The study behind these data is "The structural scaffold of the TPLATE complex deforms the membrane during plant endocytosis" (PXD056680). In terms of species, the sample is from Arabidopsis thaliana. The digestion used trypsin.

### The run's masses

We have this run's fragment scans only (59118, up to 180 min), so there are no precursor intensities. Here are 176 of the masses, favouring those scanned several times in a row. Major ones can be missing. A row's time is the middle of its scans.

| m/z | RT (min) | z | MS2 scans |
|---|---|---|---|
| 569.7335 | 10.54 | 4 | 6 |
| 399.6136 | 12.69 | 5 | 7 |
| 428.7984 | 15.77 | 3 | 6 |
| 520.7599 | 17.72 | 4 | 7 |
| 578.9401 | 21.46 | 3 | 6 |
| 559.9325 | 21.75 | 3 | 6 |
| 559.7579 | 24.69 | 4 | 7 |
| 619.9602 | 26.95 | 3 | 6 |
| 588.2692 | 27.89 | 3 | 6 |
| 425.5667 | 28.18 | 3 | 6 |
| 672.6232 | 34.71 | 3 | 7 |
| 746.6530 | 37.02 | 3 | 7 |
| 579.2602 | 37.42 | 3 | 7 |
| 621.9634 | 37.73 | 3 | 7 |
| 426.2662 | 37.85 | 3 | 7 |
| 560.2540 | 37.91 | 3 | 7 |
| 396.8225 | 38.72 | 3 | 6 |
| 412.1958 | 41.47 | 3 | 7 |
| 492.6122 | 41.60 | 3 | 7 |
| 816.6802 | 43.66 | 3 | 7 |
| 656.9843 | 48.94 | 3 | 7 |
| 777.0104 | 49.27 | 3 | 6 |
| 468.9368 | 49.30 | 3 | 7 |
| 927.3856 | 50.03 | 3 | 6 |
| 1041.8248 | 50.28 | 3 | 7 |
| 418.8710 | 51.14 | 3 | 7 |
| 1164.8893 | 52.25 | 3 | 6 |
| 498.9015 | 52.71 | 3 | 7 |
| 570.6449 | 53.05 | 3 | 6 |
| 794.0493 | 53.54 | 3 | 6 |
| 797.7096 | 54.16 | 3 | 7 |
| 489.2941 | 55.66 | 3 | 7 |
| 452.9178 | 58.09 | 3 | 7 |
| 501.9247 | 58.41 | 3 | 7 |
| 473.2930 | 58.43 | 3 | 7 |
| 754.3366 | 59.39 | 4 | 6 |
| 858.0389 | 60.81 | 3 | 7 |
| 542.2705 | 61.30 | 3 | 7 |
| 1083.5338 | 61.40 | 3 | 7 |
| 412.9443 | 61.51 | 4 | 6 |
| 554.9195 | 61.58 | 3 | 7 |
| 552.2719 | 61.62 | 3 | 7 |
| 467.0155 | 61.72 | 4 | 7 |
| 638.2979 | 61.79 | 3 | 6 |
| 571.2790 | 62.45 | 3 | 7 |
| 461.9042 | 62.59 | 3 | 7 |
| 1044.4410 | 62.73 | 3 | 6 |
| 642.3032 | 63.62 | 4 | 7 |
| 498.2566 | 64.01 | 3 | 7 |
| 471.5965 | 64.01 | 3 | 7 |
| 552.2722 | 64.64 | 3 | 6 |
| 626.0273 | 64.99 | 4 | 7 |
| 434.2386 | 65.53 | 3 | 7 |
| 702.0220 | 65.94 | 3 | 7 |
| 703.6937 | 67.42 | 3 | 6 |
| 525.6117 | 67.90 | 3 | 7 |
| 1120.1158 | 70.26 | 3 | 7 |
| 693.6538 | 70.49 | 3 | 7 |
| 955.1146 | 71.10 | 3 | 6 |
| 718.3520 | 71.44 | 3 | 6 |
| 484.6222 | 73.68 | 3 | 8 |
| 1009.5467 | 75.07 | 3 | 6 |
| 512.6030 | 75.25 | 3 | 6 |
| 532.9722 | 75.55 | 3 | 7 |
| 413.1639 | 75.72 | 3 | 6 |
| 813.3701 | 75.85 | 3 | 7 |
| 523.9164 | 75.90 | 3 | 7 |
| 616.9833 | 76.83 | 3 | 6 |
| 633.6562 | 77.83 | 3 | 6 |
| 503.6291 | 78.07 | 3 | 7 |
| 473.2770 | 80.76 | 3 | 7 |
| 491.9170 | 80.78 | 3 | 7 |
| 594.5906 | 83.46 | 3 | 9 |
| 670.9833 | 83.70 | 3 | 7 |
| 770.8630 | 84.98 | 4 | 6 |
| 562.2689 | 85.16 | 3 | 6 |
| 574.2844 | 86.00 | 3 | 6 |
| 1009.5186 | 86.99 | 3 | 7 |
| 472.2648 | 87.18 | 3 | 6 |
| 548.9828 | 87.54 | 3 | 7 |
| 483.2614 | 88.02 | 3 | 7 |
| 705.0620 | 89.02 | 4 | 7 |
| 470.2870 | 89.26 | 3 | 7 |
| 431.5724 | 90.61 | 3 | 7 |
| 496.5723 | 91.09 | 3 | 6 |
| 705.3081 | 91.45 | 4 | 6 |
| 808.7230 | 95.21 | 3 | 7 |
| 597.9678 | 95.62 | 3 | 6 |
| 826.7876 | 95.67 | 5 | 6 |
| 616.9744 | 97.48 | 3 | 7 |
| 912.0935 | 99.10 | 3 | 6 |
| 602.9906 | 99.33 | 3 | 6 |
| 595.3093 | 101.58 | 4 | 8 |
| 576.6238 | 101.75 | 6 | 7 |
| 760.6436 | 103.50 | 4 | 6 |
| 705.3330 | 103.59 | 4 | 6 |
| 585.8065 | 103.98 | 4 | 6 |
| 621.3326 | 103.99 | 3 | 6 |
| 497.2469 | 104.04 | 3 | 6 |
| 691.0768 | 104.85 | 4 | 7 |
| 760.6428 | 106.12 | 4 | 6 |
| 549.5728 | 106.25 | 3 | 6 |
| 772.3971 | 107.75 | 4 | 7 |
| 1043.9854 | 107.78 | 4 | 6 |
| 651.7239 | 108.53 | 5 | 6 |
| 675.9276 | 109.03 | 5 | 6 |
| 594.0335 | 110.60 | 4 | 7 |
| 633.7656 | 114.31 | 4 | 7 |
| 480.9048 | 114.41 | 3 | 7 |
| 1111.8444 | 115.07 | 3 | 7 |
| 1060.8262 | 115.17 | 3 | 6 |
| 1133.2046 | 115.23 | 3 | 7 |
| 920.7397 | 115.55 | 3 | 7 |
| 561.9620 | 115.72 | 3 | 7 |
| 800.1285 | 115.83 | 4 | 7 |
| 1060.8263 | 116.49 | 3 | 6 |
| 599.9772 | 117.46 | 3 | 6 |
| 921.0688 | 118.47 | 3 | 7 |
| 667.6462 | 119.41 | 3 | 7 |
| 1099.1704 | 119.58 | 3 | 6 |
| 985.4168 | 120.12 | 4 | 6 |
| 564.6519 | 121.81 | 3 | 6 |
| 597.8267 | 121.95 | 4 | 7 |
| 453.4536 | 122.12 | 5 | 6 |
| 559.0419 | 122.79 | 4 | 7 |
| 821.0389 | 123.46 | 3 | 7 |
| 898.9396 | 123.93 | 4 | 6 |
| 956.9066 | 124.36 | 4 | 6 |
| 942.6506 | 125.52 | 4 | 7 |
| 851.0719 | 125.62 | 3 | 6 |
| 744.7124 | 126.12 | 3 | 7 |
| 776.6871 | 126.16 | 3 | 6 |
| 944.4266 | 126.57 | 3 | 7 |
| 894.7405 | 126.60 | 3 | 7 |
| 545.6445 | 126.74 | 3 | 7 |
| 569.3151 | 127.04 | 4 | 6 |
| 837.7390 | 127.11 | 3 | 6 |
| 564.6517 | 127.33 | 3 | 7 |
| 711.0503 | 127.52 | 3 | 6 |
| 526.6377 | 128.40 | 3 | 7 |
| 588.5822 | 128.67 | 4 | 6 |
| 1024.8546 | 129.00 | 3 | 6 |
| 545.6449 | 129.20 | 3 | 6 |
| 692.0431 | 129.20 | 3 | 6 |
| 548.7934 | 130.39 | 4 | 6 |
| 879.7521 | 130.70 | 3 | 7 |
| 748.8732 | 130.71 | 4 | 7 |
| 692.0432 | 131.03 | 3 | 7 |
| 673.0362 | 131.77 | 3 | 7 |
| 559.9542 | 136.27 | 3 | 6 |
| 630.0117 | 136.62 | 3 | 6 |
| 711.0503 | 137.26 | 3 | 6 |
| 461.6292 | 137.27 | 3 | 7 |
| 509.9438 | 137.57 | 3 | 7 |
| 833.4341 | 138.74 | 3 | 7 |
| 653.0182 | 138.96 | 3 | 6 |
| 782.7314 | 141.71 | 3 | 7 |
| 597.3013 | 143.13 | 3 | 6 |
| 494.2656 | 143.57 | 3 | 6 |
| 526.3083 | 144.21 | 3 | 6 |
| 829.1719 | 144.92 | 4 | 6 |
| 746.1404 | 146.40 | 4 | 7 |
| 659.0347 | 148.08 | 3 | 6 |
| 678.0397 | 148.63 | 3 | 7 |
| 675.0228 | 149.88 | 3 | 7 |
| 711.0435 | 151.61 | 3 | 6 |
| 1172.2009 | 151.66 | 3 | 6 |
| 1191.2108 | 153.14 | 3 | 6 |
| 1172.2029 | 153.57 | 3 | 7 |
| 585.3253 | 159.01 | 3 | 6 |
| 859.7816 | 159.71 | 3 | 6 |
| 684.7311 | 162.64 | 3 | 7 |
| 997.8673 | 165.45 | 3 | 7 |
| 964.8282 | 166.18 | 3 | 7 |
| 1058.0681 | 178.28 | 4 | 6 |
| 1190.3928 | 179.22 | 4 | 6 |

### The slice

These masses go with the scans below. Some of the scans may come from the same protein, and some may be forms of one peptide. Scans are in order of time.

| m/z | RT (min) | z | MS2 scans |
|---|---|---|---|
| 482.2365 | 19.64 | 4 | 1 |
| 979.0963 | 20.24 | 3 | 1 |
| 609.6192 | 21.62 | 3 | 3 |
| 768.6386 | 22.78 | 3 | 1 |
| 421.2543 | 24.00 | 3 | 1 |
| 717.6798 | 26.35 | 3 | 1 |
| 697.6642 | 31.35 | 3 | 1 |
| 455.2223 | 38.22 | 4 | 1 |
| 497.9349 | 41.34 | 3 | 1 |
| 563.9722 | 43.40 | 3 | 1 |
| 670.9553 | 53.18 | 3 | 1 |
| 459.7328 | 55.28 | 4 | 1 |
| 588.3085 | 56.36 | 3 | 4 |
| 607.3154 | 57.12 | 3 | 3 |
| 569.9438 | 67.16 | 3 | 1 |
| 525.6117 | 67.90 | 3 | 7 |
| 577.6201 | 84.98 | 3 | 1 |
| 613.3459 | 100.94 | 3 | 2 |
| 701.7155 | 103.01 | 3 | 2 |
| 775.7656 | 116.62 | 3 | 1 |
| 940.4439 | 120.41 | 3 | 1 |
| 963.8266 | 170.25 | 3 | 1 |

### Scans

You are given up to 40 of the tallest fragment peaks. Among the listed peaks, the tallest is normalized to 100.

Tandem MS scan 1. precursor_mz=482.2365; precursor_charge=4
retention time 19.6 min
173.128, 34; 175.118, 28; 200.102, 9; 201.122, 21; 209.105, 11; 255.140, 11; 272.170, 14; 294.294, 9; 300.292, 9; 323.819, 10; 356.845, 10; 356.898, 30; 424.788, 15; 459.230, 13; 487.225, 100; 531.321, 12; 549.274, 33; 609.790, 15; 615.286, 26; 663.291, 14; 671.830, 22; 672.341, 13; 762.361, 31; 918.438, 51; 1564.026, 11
Ions assigned: 175.12 (y1 +R), 272.17 (y2 +P), 549.27 (y5 +GGY), 918.44 (y9), 615.29 (y12^2 +SSH), 671.83 (y13^2 +I), 487.23 (b5), 255.14 (y2-NH3), 459.23 (a5), 173.13 (internal IS-CO), 201.12 (internal IS)
First choice: RGDTGPISSHPNSAGGYPR
Estimated confidence: fairly high
Source protein: Protein PHYTOCHROME-DEPENDENT LATE-FLOWERING (PHL, F4IDB2)

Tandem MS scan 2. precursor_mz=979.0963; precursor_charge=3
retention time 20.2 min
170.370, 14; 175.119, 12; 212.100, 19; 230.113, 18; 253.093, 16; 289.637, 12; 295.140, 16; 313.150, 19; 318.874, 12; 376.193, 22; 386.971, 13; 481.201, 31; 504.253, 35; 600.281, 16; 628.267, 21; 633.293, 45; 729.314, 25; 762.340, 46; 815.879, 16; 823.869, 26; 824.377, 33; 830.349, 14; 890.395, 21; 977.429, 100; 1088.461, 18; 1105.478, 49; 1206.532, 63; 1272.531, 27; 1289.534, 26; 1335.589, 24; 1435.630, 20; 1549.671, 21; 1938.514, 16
Ions assigned: 175.12 (y1 +R), 376.19 (y3 +NS), 504.25 (y4 +Q), 633.29 (y5 +E), 762.34 (y6 +E), 890.40 (y7 +Q), 977.43 (y8 +S), 1105.48 (y9 +Q), 1206.53 (y10 +T), 1435.63 (y12 +TQ), 1549.67 (y13 +N), 823.87 (y14^2 +P), 481.20 (b4), 628.27 (b5 +F), 729.31 (b6 +T), 1289.53 (b12), 1088.46 (y9-NH3), 1272.53 (b12-NH3), 212.10 (internal PN), 230.11 (internal TQ), 253.09 (internal DH), 295.14 (internal PNT-H2O), 313.15 (internal PNT), 824.38 (y14^2 13C)
First choice: LDHDFTTNNSGSPNTQTQSQEEQNSR
Estimated confidence: high
Source protein: AT-hook motif nuclear-localized protein 15 (AHL15, Q9M2S3)

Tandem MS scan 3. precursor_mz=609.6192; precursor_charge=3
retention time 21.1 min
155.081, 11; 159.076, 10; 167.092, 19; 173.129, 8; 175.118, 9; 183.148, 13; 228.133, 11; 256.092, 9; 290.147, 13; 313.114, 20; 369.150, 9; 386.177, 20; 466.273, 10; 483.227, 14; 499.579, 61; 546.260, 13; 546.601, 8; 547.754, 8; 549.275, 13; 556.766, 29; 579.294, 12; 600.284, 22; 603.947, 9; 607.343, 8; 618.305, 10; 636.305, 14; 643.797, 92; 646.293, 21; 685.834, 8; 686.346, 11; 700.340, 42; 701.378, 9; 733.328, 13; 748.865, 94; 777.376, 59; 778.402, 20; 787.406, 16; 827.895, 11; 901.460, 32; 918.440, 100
Against scan 1, the neutral mass is about 99.08 Da lighter. The peaks in common include that scan's y1, y5 and y9.
Ions assigned: 175.12 (y1 +R), 549.28 (y5), 918.44 (y9), 556.77 (y10^2 +H[+57.0215]), 600.28 (y11^2 +S), 643.80 (y12^2 +S), 700.34 (y13^2 +I), 748.87 (y14^2 +P), 777.38 (y15^2 +G), 827.90 (y16^2 +T), 547.75 (y10-H2O^2), 256.09 (b3-H2O), 313.11 (b4-H2O), 603.95 (precursor-NH3^3), 155.08 (internal GP), 159.08 (internal TG), 369.15 (internal SSH[+57.0215])
First choice: GDTGPISSH[+57.0215]PNSAGGYPR
Estimated confidence: fairly high
Source protein: Protein PHYTOCHROME-DEPENDENT LATE-FLOWERING (PHL, F4IDB2)

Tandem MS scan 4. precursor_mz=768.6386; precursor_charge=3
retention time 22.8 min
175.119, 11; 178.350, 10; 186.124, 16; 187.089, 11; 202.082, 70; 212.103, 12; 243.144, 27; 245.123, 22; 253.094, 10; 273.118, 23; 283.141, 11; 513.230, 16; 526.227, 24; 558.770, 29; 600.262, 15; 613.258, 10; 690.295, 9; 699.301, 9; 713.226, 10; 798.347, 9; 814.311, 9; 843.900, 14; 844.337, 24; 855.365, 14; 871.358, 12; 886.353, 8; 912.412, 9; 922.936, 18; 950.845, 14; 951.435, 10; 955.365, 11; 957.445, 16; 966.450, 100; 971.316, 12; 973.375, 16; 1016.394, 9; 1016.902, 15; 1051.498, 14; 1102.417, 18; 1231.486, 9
Ions assigned: 513.23 (y4), 600.26 (y5 +S), 844.34 (y7 +DE), 973.38 (y8 +E), 1102.42 (y9 +E), 1016.39 (y20^2), 202.08 (b3 +SGG), 273.12 (b4 +A), 798.35 (b11), 955.37 (y8-H2O), 245.12 (a4), 212.10 (internal PGG), 283.14 (internal GGAP), 1016.90 (y20^2 13C)
First choice: SGGAPGGAGGESSTEEEDESHDEL
Estimated confidence: fairly high
Source protein: Heat shock 70 kDa protein BIP1 (BIP1, Q9LKR3)

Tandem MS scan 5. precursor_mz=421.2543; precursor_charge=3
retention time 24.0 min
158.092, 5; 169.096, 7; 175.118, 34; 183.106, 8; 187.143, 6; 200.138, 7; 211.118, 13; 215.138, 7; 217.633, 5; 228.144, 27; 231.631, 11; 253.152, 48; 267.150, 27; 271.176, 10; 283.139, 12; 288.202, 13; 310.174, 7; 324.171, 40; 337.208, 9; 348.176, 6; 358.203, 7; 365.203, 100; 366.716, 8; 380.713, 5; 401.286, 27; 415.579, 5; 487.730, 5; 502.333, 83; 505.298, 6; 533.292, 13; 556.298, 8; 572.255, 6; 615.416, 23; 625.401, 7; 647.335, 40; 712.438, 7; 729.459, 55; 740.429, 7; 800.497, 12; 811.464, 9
Ions assigned: 175.12 (y1 +R), 288.20 (y2 +L), 401.29 (y3 +L), 502.33 (y4 +T), 615.42 (y5 +I), 729.46 (y6 +N), 800.50 (y7 +A), 228.14 (b2 +AR), 365.20 (b3 +H), 183.11 (b3^2), 231.63 (b4^2 +P), 533.29 (b5 +A), 267.15 (b5^2), 647.34 (b6 +N), 324.17 (b6^2), 380.71 (b7^2 +I), 158.09 (y1-NH3), 271.18 (y2-NH3), 712.44 (y6-NH3), 211.12 (b2-NH3), 348.18 (b3-NH3), 337.21 (a3), 505.30 (a5), 415.58 (precursor-NH3^3), 169.10 (internal PA), 187.14 (internal IT-CO), 215.14 (internal IT), 283.14 (internal PAN)
First choice: ARHPANITLLR
Estimated confidence: high
Source protein: Phytochrome-associated serine/threonine-protein phosphatase 1 (FYPP1, Q9SX52)

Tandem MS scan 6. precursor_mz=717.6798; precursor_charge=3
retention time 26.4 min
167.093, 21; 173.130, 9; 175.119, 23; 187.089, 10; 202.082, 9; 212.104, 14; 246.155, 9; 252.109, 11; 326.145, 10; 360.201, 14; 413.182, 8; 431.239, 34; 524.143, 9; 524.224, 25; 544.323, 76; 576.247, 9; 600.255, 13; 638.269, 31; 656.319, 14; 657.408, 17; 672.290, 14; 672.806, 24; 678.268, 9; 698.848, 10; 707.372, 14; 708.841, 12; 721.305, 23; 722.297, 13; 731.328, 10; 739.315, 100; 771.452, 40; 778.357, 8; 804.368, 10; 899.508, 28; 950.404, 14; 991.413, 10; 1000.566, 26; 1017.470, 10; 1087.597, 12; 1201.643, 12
Ions assigned: 175.12 (y1 +R), 246.16 (y2 +A), 360.20 (y3 +N), 431.24 (y4 +A), 544.32 (y5 +L), 657.41 (y6 +I), 771.45 (y7 +N), 899.51 (y8 +Q), 1000.57 (y9 +T), 1087.60 (y10 +S), 1201.64 (y11 +N), 252.11 (b2 +H[+57.0215]G), 524.22 (b5 +NTG), 638.27 (b6 +N), 739.32 (b7 +T), 950.40 (b9 +PN), 576.25 (b11^2 +NS), 804.37 (b15^2), 721.31 (b7-H2O), 722.30 (b7-NH3), 167.09 (a1), 202.08 (internal NS), 212.10 (internal PN), 326.15 (internal PNN), 413.18 (internal PNNS)
First choice: H[+57.0215]GNTGNTPNNSTQNILANAR
Estimated confidence: low
Alternatives: [+57.0215]-HGNTGNTPNNSTQNILANAR (very low)
Source protein: Protein PHYTOCHROME-DEPENDENT LATE-FLOWERING (PHL, F4IDB2), if the peptide is right

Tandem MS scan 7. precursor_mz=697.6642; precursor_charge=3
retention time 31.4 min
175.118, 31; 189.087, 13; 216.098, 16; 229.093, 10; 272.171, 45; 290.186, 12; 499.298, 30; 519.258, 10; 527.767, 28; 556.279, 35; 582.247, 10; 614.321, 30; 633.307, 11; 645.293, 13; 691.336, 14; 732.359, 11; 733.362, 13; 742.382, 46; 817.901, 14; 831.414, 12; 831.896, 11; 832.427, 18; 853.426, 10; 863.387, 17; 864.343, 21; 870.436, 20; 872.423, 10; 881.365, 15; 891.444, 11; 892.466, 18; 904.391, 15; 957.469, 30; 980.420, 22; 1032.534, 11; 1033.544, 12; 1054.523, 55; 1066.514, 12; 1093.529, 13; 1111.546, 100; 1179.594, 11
Ions assigned: 175.12 (y1 +R), 272.17 (y2 +P), 499.30 (y4 +NL), 614.32 (y5 +D), 742.38 (y6 +Q), 870.44 (y7 +Q), 957.47 (y8 +S), 1054.52 (y9 +P), 527.77 (y9^2), 1111.55 (y10 +G), 556.28 (y10^2), 189.09 (b2 +TS), 582.25 (b5 +TEY), 881.37 (b8 +ANN), 980.42 (b9 +V), 853.43 (y7-NH3), 519.26 (y9-NH3^2), 1093.53 (y10-H2O), 864.34 (b8-NH3), 216.10 (internal SQ), 229.09 (internal NN)
First choice: TSTEYANNVGPSQQDNLPR
Estimated confidence: high
Source protein: Protein MODIFIER OF SNC1 1 (MOS1, Q9SB63)

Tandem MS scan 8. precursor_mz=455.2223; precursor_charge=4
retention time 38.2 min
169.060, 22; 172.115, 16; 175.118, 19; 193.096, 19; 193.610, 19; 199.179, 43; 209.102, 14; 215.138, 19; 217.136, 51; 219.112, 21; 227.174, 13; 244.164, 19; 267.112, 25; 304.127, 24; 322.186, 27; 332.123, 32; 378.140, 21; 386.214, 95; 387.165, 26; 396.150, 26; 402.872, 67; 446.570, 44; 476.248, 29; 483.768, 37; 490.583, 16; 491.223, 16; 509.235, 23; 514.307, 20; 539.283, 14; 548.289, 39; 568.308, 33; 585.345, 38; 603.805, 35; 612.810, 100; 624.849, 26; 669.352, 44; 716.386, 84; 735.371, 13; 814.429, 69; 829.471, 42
Ions assigned: 175.12 (y1 +R), 386.21 (y3 +PN), 193.61 (y3^2), 514.31 (y4 +K), 585.35 (y5 +A), 716.39 (y6 +M), 829.47 (y7 +I), 483.77 (y8^2 +H), 548.29 (y9^2 +E), 612.81 (y10^2 +E), 669.35 (y11^2 +I), 446.57 (y11^3), 539.28 (y9-H2O^2), 603.81 (y10-H2O^2), 169.06 (b2-H2O), 332.12 (b3-H2O), 378.14 (internal EEH-H2O), 396.15 (internal EEH), 509.24 (internal IEEH)
First choice: EGYMIEEHIMAKPNR
Estimated confidence: high
Source protein: Protein PHYTOCHROME-DEPENDENT LATE-FLOWERING (PHL, F4IDB2)

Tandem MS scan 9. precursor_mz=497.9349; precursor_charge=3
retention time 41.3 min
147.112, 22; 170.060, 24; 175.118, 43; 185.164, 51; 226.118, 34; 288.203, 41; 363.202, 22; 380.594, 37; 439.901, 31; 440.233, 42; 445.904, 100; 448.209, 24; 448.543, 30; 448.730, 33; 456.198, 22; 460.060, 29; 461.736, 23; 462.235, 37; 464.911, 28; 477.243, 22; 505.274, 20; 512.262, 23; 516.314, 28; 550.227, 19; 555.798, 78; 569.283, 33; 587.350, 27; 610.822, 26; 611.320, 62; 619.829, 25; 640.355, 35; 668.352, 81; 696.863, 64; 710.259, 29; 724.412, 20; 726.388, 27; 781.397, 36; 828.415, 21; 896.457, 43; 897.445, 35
Ions assigned: 175.12 (y1 +R), 516.31 (y4 +ILD), 587.35 (y5 +A), 724.41 (y6 +H), 896.46 (y8 +GD), 448.73 (y8^2), 505.27 (y9^2 +L), 555.80 (y10^2 +T), 619.83 (y11^2 +Q), 668.35 (y12^2 +P), 445.90 (y12^3), 696.86 (y13^2 +G), 464.91 (y13^3), 610.82 (y11-H2O^2)
First choice: VGPQTLGDHAILDR
Estimated confidence: high
Source protein: Protein PHYTOCHROME-DEPENDENT LATE-FLOWERING (PHL, F4IDB2)

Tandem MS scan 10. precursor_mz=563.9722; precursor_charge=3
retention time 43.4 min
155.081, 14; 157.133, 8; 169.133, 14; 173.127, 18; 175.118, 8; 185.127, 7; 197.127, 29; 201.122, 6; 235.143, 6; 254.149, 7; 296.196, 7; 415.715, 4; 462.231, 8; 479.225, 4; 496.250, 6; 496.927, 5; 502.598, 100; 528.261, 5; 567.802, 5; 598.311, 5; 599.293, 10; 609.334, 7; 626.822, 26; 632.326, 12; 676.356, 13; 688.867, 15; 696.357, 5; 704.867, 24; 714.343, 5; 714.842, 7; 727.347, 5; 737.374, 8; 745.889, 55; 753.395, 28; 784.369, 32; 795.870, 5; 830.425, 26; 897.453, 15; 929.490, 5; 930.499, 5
Ions assigned: 175.12 (y1 +R), 462.23 (y4 +SAE), 599.29 (y5 +H), 727.35 (y6 +Q), 784.37 (y7 +G), 897.45 (y8 +L), 598.31 (y11^2 +ANL), 626.82 (y12^2 +G), 676.36 (y13^2 +V), 704.87 (y14^2 +G), 753.40 (y15^2 +P), 502.60 (y15^3), 185.13 (b2 +IA), 696.36 (y14-NH3^2), 157.13 (a2), 254.15 (internal PGV), 496.25 (internal PGVGAN)
First choice: IAPGVGANLLGQHSAER
Estimated confidence: high
Source protein: Splicing factor 3B subunit 4 (Q8LAF1)

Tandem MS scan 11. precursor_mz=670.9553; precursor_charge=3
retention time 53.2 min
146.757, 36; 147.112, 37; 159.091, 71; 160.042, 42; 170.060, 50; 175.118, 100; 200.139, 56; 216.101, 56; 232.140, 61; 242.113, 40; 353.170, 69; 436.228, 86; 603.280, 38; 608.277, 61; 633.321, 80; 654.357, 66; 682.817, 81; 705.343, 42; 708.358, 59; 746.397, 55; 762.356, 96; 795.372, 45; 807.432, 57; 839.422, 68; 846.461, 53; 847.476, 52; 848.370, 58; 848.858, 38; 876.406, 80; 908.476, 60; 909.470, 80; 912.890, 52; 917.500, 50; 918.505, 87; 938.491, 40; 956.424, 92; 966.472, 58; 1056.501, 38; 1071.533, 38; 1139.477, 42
Ions assigned: 175.12 (y1 +R), 436.23 (y4 +GGF), 608.28 (y6 +GD), 353.17 (y7^2 +P), 762.36 (y8 +G), 1139.48 (y11 +DFD), 682.82 (y13^2 +PK), 848.37 (y16^2 +DDT), 912.89 (y17^2 +E), 603.28 (internal PKDFD), 159.09 (immonium W)
First choice: WEDDTPKDFDGPGDGGFR
Estimated confidence: high
Source protein: Flowering time control protein FCA (C24_LOCUS18204, A0A5S9XUY3)

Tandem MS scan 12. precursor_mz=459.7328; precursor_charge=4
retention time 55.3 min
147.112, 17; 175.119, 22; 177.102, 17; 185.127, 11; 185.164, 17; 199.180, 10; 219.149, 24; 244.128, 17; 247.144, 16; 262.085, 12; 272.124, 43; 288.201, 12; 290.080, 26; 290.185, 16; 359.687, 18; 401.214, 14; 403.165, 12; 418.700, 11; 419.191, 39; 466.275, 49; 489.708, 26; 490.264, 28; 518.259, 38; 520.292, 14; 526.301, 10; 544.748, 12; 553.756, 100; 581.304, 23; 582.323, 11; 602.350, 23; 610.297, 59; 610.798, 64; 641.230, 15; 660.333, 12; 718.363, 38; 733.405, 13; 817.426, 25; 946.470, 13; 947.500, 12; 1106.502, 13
Ions assigned: 147.11 (y1 +K), 466.28 (y3 +YR), 581.30 (y4 +D), 718.36 (y5 +H), 359.69 (y5^2), 817.43 (y6 +V), 946.47 (y7 +E), 1106.50 (y8 +C[+57.0215]), 553.76 (y8^2), 610.30 (y9^2 +I), 247.14 (b2 +FV), 419.19 (b4 +DG), 518.26 (b5 +V), 544.75 (y8-H2O^2), 219.15 (a2), 490.26 (a5), 262.09 (internal C[+57.0215]E-CO), 272.12 (internal VDG), 290.08 (internal C[+57.0215]E), 403.17 (internal IC[+57.0215]E), 610.80 (y9^2 13C)
First choice: FVDGVVIC[+57.0215]EVHDYRK
Estimated confidence: high
Source protein: Protein PHYTOCHROME-DEPENDENT LATE-FLOWERING (PHL, F4IDB2)

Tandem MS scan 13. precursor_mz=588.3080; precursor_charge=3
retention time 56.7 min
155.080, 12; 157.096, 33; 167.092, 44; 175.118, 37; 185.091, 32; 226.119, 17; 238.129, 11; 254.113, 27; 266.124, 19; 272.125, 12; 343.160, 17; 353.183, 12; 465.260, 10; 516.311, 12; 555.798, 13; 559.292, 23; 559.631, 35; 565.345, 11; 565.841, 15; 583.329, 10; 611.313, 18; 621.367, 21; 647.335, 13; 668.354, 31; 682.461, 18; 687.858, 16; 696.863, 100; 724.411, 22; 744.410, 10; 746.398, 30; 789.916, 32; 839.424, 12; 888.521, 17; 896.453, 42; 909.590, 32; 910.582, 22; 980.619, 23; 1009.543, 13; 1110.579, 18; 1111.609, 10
Relative to scan 9, the neutral mass is about 271.12 Da heavier. Shared peaks include that scan's y1, y4, y6, y8, y10^2, y12^2 and y13^2.
Ions assigned: 175.12 (y1 +R), 516.31 (y4 +ILD), 724.41 (y6 +HA), 839.42 (y7 +D), 896.45 (y8 +G), 1009.54 (y9 +L), 1110.58 (y10 +T), 555.80 (y10^2), 668.35 (y12^2 +PQ), 696.86 (y13^2 +G), 746.40 (y14^2 +V), 789.92 (y15^2 +S), 559.29 (y16^3 +P), 185.09 (b2 +SP), 272.13 (b3 +S), 611.31 (y11-NH3^2), 687.86 (y13-H2O^2), 254.11 (b3-H2O), 353.18 (b4-H2O), 157.10 (a2), 155.08 (internal GP), 226.12 (internal PQ), 559.63 (y16^3 13C)
First choice: SPSVGPQTLGDHAILDR
Estimated confidence: high
Source protein: Protein PHYTOCHROME-DEPENDENT LATE-FLOWERING (PHL, F4IDB2)

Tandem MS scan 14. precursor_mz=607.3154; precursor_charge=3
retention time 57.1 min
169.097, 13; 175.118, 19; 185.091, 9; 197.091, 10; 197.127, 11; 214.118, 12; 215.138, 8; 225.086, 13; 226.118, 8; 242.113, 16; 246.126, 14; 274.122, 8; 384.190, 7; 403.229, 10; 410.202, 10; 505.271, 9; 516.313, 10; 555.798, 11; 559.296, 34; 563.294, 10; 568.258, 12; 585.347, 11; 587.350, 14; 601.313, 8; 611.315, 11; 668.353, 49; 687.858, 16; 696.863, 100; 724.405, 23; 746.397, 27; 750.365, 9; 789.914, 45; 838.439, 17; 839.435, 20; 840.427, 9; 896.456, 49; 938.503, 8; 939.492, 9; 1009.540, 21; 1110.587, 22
Against scan 13, this peptide measures about 57.02 Da heavier. Recurring here: that scan's y9, y10, y10^2, y12^2, y13^2, y14^2, y15^2 and y16^3. Moved by the same mass: that scan's b2 to 242.11.
Ions assigned: 175.12 (y1 +R), 403.23 (y3 +LD), 516.31 (y4 +I), 587.35 (y5 +A), 724.41 (y6 +H), 839.44 (y7 +D), 896.46 (y8 +G), 1009.54 (y9 +L), 505.27 (y9^2), 1110.59 (y10 +T), 555.80 (y10^2), 668.35 (y12^2 +PQ), 696.86 (y13^2 +G), 746.40 (y14^2 +V), 789.91 (y15^2 +S), 838.44 (y16^2 +P), 559.30 (y16^3), 242.11 (b2 +[+57.0215]-SP), 611.32 (y11-NH3^2), 687.86 (y13-H2O^2), 410.20 (b4-H2O), 214.12 (a2), 601.31 (precursor-H2O^3), 185.09 (internal PS), 197.13 (internal TL-H2O), 215.14 (internal TL), 226.12 (internal PQ), 384.19 (internal GPQT)
First choice: [+57.0215]-SPSVGPQTLGDHAILDR
Estimated confidence: medium
Source protein: Protein PHYTOCHROME-DEPENDENT LATE-FLOWERING (PHL, F4IDB2), if the peptide is right

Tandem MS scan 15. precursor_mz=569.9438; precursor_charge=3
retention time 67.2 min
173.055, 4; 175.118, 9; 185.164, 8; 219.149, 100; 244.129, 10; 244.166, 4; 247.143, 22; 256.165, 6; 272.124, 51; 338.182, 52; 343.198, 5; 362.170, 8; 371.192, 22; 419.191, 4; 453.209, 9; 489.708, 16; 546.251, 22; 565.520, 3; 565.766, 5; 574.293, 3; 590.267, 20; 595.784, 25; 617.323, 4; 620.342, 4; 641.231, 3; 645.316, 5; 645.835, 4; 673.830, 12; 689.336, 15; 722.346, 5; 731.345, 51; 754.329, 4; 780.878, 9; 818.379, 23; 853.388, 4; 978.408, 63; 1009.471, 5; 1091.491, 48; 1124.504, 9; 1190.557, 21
Relative to scan 12, this peptide measures about 128.09 Da lighter. Shared peaks include scan 12's b2 and b4. Shifted by that mass: that scan's y3 to 338.18 (y2 here), y4 to 453.21 (y3 here), y5 to 590.27 (y4 here), y6 to 689.34 (y5 here), y7 to 818.38 (y6 here).
Ions assigned: 175.12 (y1 +R), 338.18 (y2 +Y), 453.21 (y3 +D), 590.27 (y4 +H), 689.34 (y5 +V), 818.38 (y6 +E), 978.41 (y7 +C[+57.0215]), 489.71 (y7^2), 1091.49 (y8 +I), 546.25 (y8^2), 1190.56 (y9 +V), 595.78 (y9^2), 645.32 (y10^2 +V), 673.83 (y11^2 +G), 731.35 (y12^2 +D), 780.88 (y13^2 +V), 247.14 (b2 +FV), 362.17 (b3 +D), 419.19 (b4 +G), 617.32 (b6 +VV), 219.15 (a2), 173.06 (internal DG), 256.17 (internal GVV), 272.12 (internal VDG), 371.19 (internal VDGV)
First choice: FVDGVVIC[+57.0215]EVHDYR
Estimated confidence: high
Source protein: Protein PHYTOCHROME-DEPENDENT LATE-FLOWERING (PHL, F4IDB2)

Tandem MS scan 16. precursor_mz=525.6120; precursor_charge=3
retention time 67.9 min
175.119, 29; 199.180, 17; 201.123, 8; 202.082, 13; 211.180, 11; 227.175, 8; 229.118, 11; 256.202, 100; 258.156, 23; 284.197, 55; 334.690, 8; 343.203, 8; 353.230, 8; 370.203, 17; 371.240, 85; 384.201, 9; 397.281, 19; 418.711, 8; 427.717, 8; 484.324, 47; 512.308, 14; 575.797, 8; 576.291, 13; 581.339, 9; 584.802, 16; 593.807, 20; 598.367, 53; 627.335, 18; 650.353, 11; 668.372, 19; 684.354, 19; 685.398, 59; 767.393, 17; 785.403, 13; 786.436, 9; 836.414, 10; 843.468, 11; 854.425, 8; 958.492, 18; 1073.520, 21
Ions assigned: nothing assigned
First choice: unidentified

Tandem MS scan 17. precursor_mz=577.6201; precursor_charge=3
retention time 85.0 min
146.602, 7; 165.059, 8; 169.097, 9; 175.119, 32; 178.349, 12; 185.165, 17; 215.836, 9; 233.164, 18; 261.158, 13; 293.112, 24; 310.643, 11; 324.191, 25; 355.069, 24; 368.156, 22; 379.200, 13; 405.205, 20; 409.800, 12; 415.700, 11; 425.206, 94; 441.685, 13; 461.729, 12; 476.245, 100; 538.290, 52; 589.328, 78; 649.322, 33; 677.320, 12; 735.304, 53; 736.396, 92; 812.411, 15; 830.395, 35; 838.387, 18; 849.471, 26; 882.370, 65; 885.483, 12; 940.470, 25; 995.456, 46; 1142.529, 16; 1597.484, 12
Ions assigned: 175.12 (y1 +R), 405.21 (y3 +TE), 476.25 (y4 +A), 589.33 (y5 +I), 736.40 (y6 +F), 310.64 (b6^2), 735.30 (b7 +D), 368.16 (b7^2), 882.37 (b8 +F), 441.69 (b8^2), 995.46 (b9 +L), 1142.53 (b10 +F), 233.16 (internal FL-CO), 261.16 (internal FL)
First choice: PHGEAQDFLFIATER
Estimated confidence: high
Source protein: DNA damage-binding protein 1a (DDB1A, Q9M0V3)

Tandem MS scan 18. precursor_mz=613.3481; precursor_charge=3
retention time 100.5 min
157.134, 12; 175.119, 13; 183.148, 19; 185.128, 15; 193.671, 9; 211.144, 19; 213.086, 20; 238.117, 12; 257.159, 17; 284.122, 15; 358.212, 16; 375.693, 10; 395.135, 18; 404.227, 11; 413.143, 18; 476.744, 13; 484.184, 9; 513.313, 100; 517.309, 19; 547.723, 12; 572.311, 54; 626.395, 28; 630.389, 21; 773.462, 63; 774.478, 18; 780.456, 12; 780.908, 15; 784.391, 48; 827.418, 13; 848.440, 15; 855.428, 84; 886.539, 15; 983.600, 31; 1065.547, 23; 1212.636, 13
Ions assigned: 175.12 (y1 +R), 513.31 (y5), 257.16 (y5^2), 626.40 (y6 +I), 773.46 (y7 +F), 886.54 (y8 +L), 983.60 (y9 +P), 572.31 (b5), 784.39 (b7 +PD), 855.43 (b8 +A), 476.74 (b9^2 +P), 1212.64 (b11 +LF), 183.15 (internal PL-CO), 211.14 (internal PL), 213.09 (internal PD), 284.12 (internal PDA), 358.21 (internal PLF)
First choice: RSTLNPDAPLFIPAAVR
Estimated confidence: high
Source protein: Protein EARLY RESPONSIVE TO DEHYDRATION 15 (ERD15, Q39096)

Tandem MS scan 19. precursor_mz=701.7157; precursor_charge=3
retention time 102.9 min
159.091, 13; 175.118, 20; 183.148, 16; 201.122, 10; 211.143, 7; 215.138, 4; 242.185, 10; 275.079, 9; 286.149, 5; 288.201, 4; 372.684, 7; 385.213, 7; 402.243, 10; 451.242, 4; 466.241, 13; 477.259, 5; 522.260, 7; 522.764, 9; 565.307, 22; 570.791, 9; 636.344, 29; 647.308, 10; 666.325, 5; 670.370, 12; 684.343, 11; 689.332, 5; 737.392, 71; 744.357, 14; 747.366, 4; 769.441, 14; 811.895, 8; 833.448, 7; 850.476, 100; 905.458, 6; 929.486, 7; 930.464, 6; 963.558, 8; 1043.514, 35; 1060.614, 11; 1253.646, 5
Ions assigned: 175.12 (y1 +R), 466.24 (y3 +YQ), 565.31 (y4 +V), 636.34 (y5 +A), 737.39 (y6 +T), 850.48 (y7 +I), 963.56 (y8 +I), 1060.61 (y9 +P), 242.19 (b2 +LK), 670.37 (b6), 769.44 (b7 +V), 1043.51 (b9 +C[+57.0215]N), 522.26 (b9^2), 570.79 (b10^2 +P), 1253.65 (b11 +I), 286.15 (y2-NH3), 833.45 (y7-NH3), 183.15 (internal PI-CO), 211.14 (internal PI), 215.14 (internal IT), 275.08 (internal C[+57.0215]N), 522.76 (b9^2 13C)
First choice: LKEVEAVC[+57.0215]NPIITAVYQR
Estimated confidence: high
Source protein: Heat shock 70 kDa protein BIP1 (BIP1, Q9LKR3) (or a close relative)

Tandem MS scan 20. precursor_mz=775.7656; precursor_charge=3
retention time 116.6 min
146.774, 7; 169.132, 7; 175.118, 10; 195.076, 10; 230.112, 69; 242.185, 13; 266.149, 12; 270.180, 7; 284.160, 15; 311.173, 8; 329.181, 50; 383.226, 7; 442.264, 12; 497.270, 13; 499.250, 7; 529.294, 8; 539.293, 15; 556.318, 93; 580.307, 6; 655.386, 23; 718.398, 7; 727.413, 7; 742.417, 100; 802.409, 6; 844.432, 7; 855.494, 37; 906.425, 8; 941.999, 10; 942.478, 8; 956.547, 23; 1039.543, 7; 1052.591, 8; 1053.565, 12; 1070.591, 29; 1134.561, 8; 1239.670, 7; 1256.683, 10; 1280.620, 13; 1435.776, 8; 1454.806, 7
Ions assigned: 175.12 (y1 +R), 556.32 (y5), 655.39 (y6 +V), 742.42 (y7 +S), 855.49 (y8 +I), 956.55 (y9 +T), 1070.59 (y10 +N), 1256.68 (y12 +SV), 230.11 (b2 +TQ), 329.18 (b3 +V), 442.26 (b4 +I), 529.29 (b5 +S), 539.29 (y5-NH3), 1053.57 (y10-NH3), 1239.67 (y12-NH3), 1435.78 (y14-NH3), 718.40 (y14-NH3^2), 311.17 (b3-H2O), 266.15 (internal SPV-H2O), 284.16 (internal SPV), 383.23 (internal PVSV), 497.27 (internal PVSVN)
First choice: TQVISTVGSPVSVNTISVPVNAR
Estimated confidence: high
Source protein: Protein PHYTOCHROME-DEPENDENT LATE-FLOWERING (PHL, F4IDB2)

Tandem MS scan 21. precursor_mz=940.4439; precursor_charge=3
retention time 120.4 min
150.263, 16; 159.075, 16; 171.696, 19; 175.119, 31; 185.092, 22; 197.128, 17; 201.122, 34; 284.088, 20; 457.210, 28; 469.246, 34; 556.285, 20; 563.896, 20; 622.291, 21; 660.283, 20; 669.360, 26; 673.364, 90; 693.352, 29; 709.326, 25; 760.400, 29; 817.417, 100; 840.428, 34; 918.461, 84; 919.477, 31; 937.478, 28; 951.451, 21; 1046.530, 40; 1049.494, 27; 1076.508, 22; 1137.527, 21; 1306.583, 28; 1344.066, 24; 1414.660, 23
Ions assigned: 175.12 (y1 +R), 673.36 (y6), 760.40 (y7 +S), 817.42 (y8 +G), 918.46 (y9 +T), 1049.49 (y10 +M), 1306.58 (y12 +EQ), 669.36 (b6), 1414.66 (b13), 159.08 (internal TG), 185.09 (internal SP), 457.21 (internal PMEV)
First choice: LPMEVVSVEDGEEVEQMTGSPSVQSR
Estimated confidence: fairly high
Source protein: Transcriptional regulator of RNA polII, SAGA, subunit (At2g14850, O82785)

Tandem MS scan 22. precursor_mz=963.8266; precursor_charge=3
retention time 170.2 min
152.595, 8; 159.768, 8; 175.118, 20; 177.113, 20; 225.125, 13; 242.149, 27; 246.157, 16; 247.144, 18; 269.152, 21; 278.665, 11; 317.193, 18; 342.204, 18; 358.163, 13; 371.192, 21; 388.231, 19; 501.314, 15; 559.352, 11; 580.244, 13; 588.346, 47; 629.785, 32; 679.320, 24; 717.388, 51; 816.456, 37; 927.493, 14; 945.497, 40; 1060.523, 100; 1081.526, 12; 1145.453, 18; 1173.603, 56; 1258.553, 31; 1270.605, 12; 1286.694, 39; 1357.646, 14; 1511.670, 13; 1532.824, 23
Ions assigned: 175.12 (y1 +R), 246.16 (y2 +A), 317.19 (y3 +A), 388.23 (y4 +A), 501.31 (y5 +L), 588.35 (y6 +S), 717.39 (y7 +E), 816.46 (y8 +V), 945.50 (y9 +E), 1060.52 (y10 +D), 1173.60 (y11 +I), 1286.69 (y12 +L), 1532.82 (y14 +FV), 242.15 (b2 +IQ), 371.19 (b3 +E), 1258.55 (b11), 927.49 (y9-H2O), 225.13 (b2-NH3), 247.14 (internal VF), 342.20 (internal LID), 358.16 (internal VEE)
First choice: IQEMVEEDGNLVFVLIDEVESLAAAR
Estimated confidence: high
Source protein: Pachytene checkpoint protein 2 homolog (PCH2, Q8H1F9)

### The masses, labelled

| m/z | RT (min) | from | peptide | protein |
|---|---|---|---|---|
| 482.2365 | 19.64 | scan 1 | RGDTGPISSHPNSAGGYPR | PHL |
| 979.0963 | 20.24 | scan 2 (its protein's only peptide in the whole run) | LDHDFTTNNSGSPNTQTQSQEEQNSR | AHL15 (rests on one peptide) |
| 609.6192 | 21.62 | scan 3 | GDTGPISSH[+57.0215]PNSAGGYPR | PHL |
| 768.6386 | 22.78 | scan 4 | SGGAPGGAGGESSTEEEDESHDEL | BIP1 |
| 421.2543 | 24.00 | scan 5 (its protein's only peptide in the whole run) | ARHPANITLLR | FYPP1 (rests on one peptide) |
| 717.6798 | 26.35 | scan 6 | H[+57.0215]GNTGNTPNNSTQNILANAR (only a guess) | PHL, if the peptide is right |
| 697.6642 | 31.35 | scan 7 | TSTEYANNVGPSQQDNLPR | MOS1 |
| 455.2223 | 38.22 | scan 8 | EGYMIEEHIMAKPNR | PHL |
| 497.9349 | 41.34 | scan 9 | VGPQTLGDHAILDR | PHL |
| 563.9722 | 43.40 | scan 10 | IAPGVGANLLGQHSAER | Splicing factor 3B subunit 4 (Q8LAF1) |
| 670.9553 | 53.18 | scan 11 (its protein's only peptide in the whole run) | WEDDTPKDFDGPGDGGFR | Flowering time control protein FCA (A0A5S9XUY3) (rests on one peptide) |
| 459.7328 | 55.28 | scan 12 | FVDGVVIC[+57.0215]EVHDYRK | PHL |
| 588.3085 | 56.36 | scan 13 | SPSVGPQTLGDHAILDR | PHL |
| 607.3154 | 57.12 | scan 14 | [+57.0215]-SPSVGPQTLGDHAILDR (uncertain) | PHL, if the peptide is right |
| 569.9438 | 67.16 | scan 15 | FVDGVVIC[+57.0215]EVHDYR | PHL |
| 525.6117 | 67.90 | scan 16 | unassigned | - |
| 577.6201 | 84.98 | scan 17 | PHGEAQDFLFIATER | DDB1A |
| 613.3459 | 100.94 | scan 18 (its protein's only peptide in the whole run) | RSTLNPDAPLFIPAAVR | ERD15 (rests on one peptide) |
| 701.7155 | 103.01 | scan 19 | LKEVEAVC[+57.0215]NPIITAVYQR | BIP1 (or a close relative) |
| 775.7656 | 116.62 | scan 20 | TQVISTVGSPVSVNTISVPVNAR | PHL |
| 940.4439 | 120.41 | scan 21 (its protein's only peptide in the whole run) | LPMEVVSVEDGEEVEQMTGSPSVQSR | Transcriptional regulator of RNA polII, SAGA, subunit (O82785) (rests on one peptide) |
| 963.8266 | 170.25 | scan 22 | IQEMVEEDGNLVFVLIDEVESLAAAR | PCH2 |

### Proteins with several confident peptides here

- Scans 1, 3, 8, 9, 12, 13, 15 and 20: 8 peptides of Protein PHYTOCHROME-DEPENDENT LATE-FLOWERING (PHL, F4IDB2). These scans cover residues 128-142, 618-657 and 806-838 of its 1325 residues. Scans 6 and 14 may belong here too.
- Scans 4 and 19: 2 peptides of Heat shock 70 kDa protein BIP1 (BIP1, Q9LKR3). These scans cover residues 628-669 of its 669 residues. 1 of the peptides could also come from a close relative.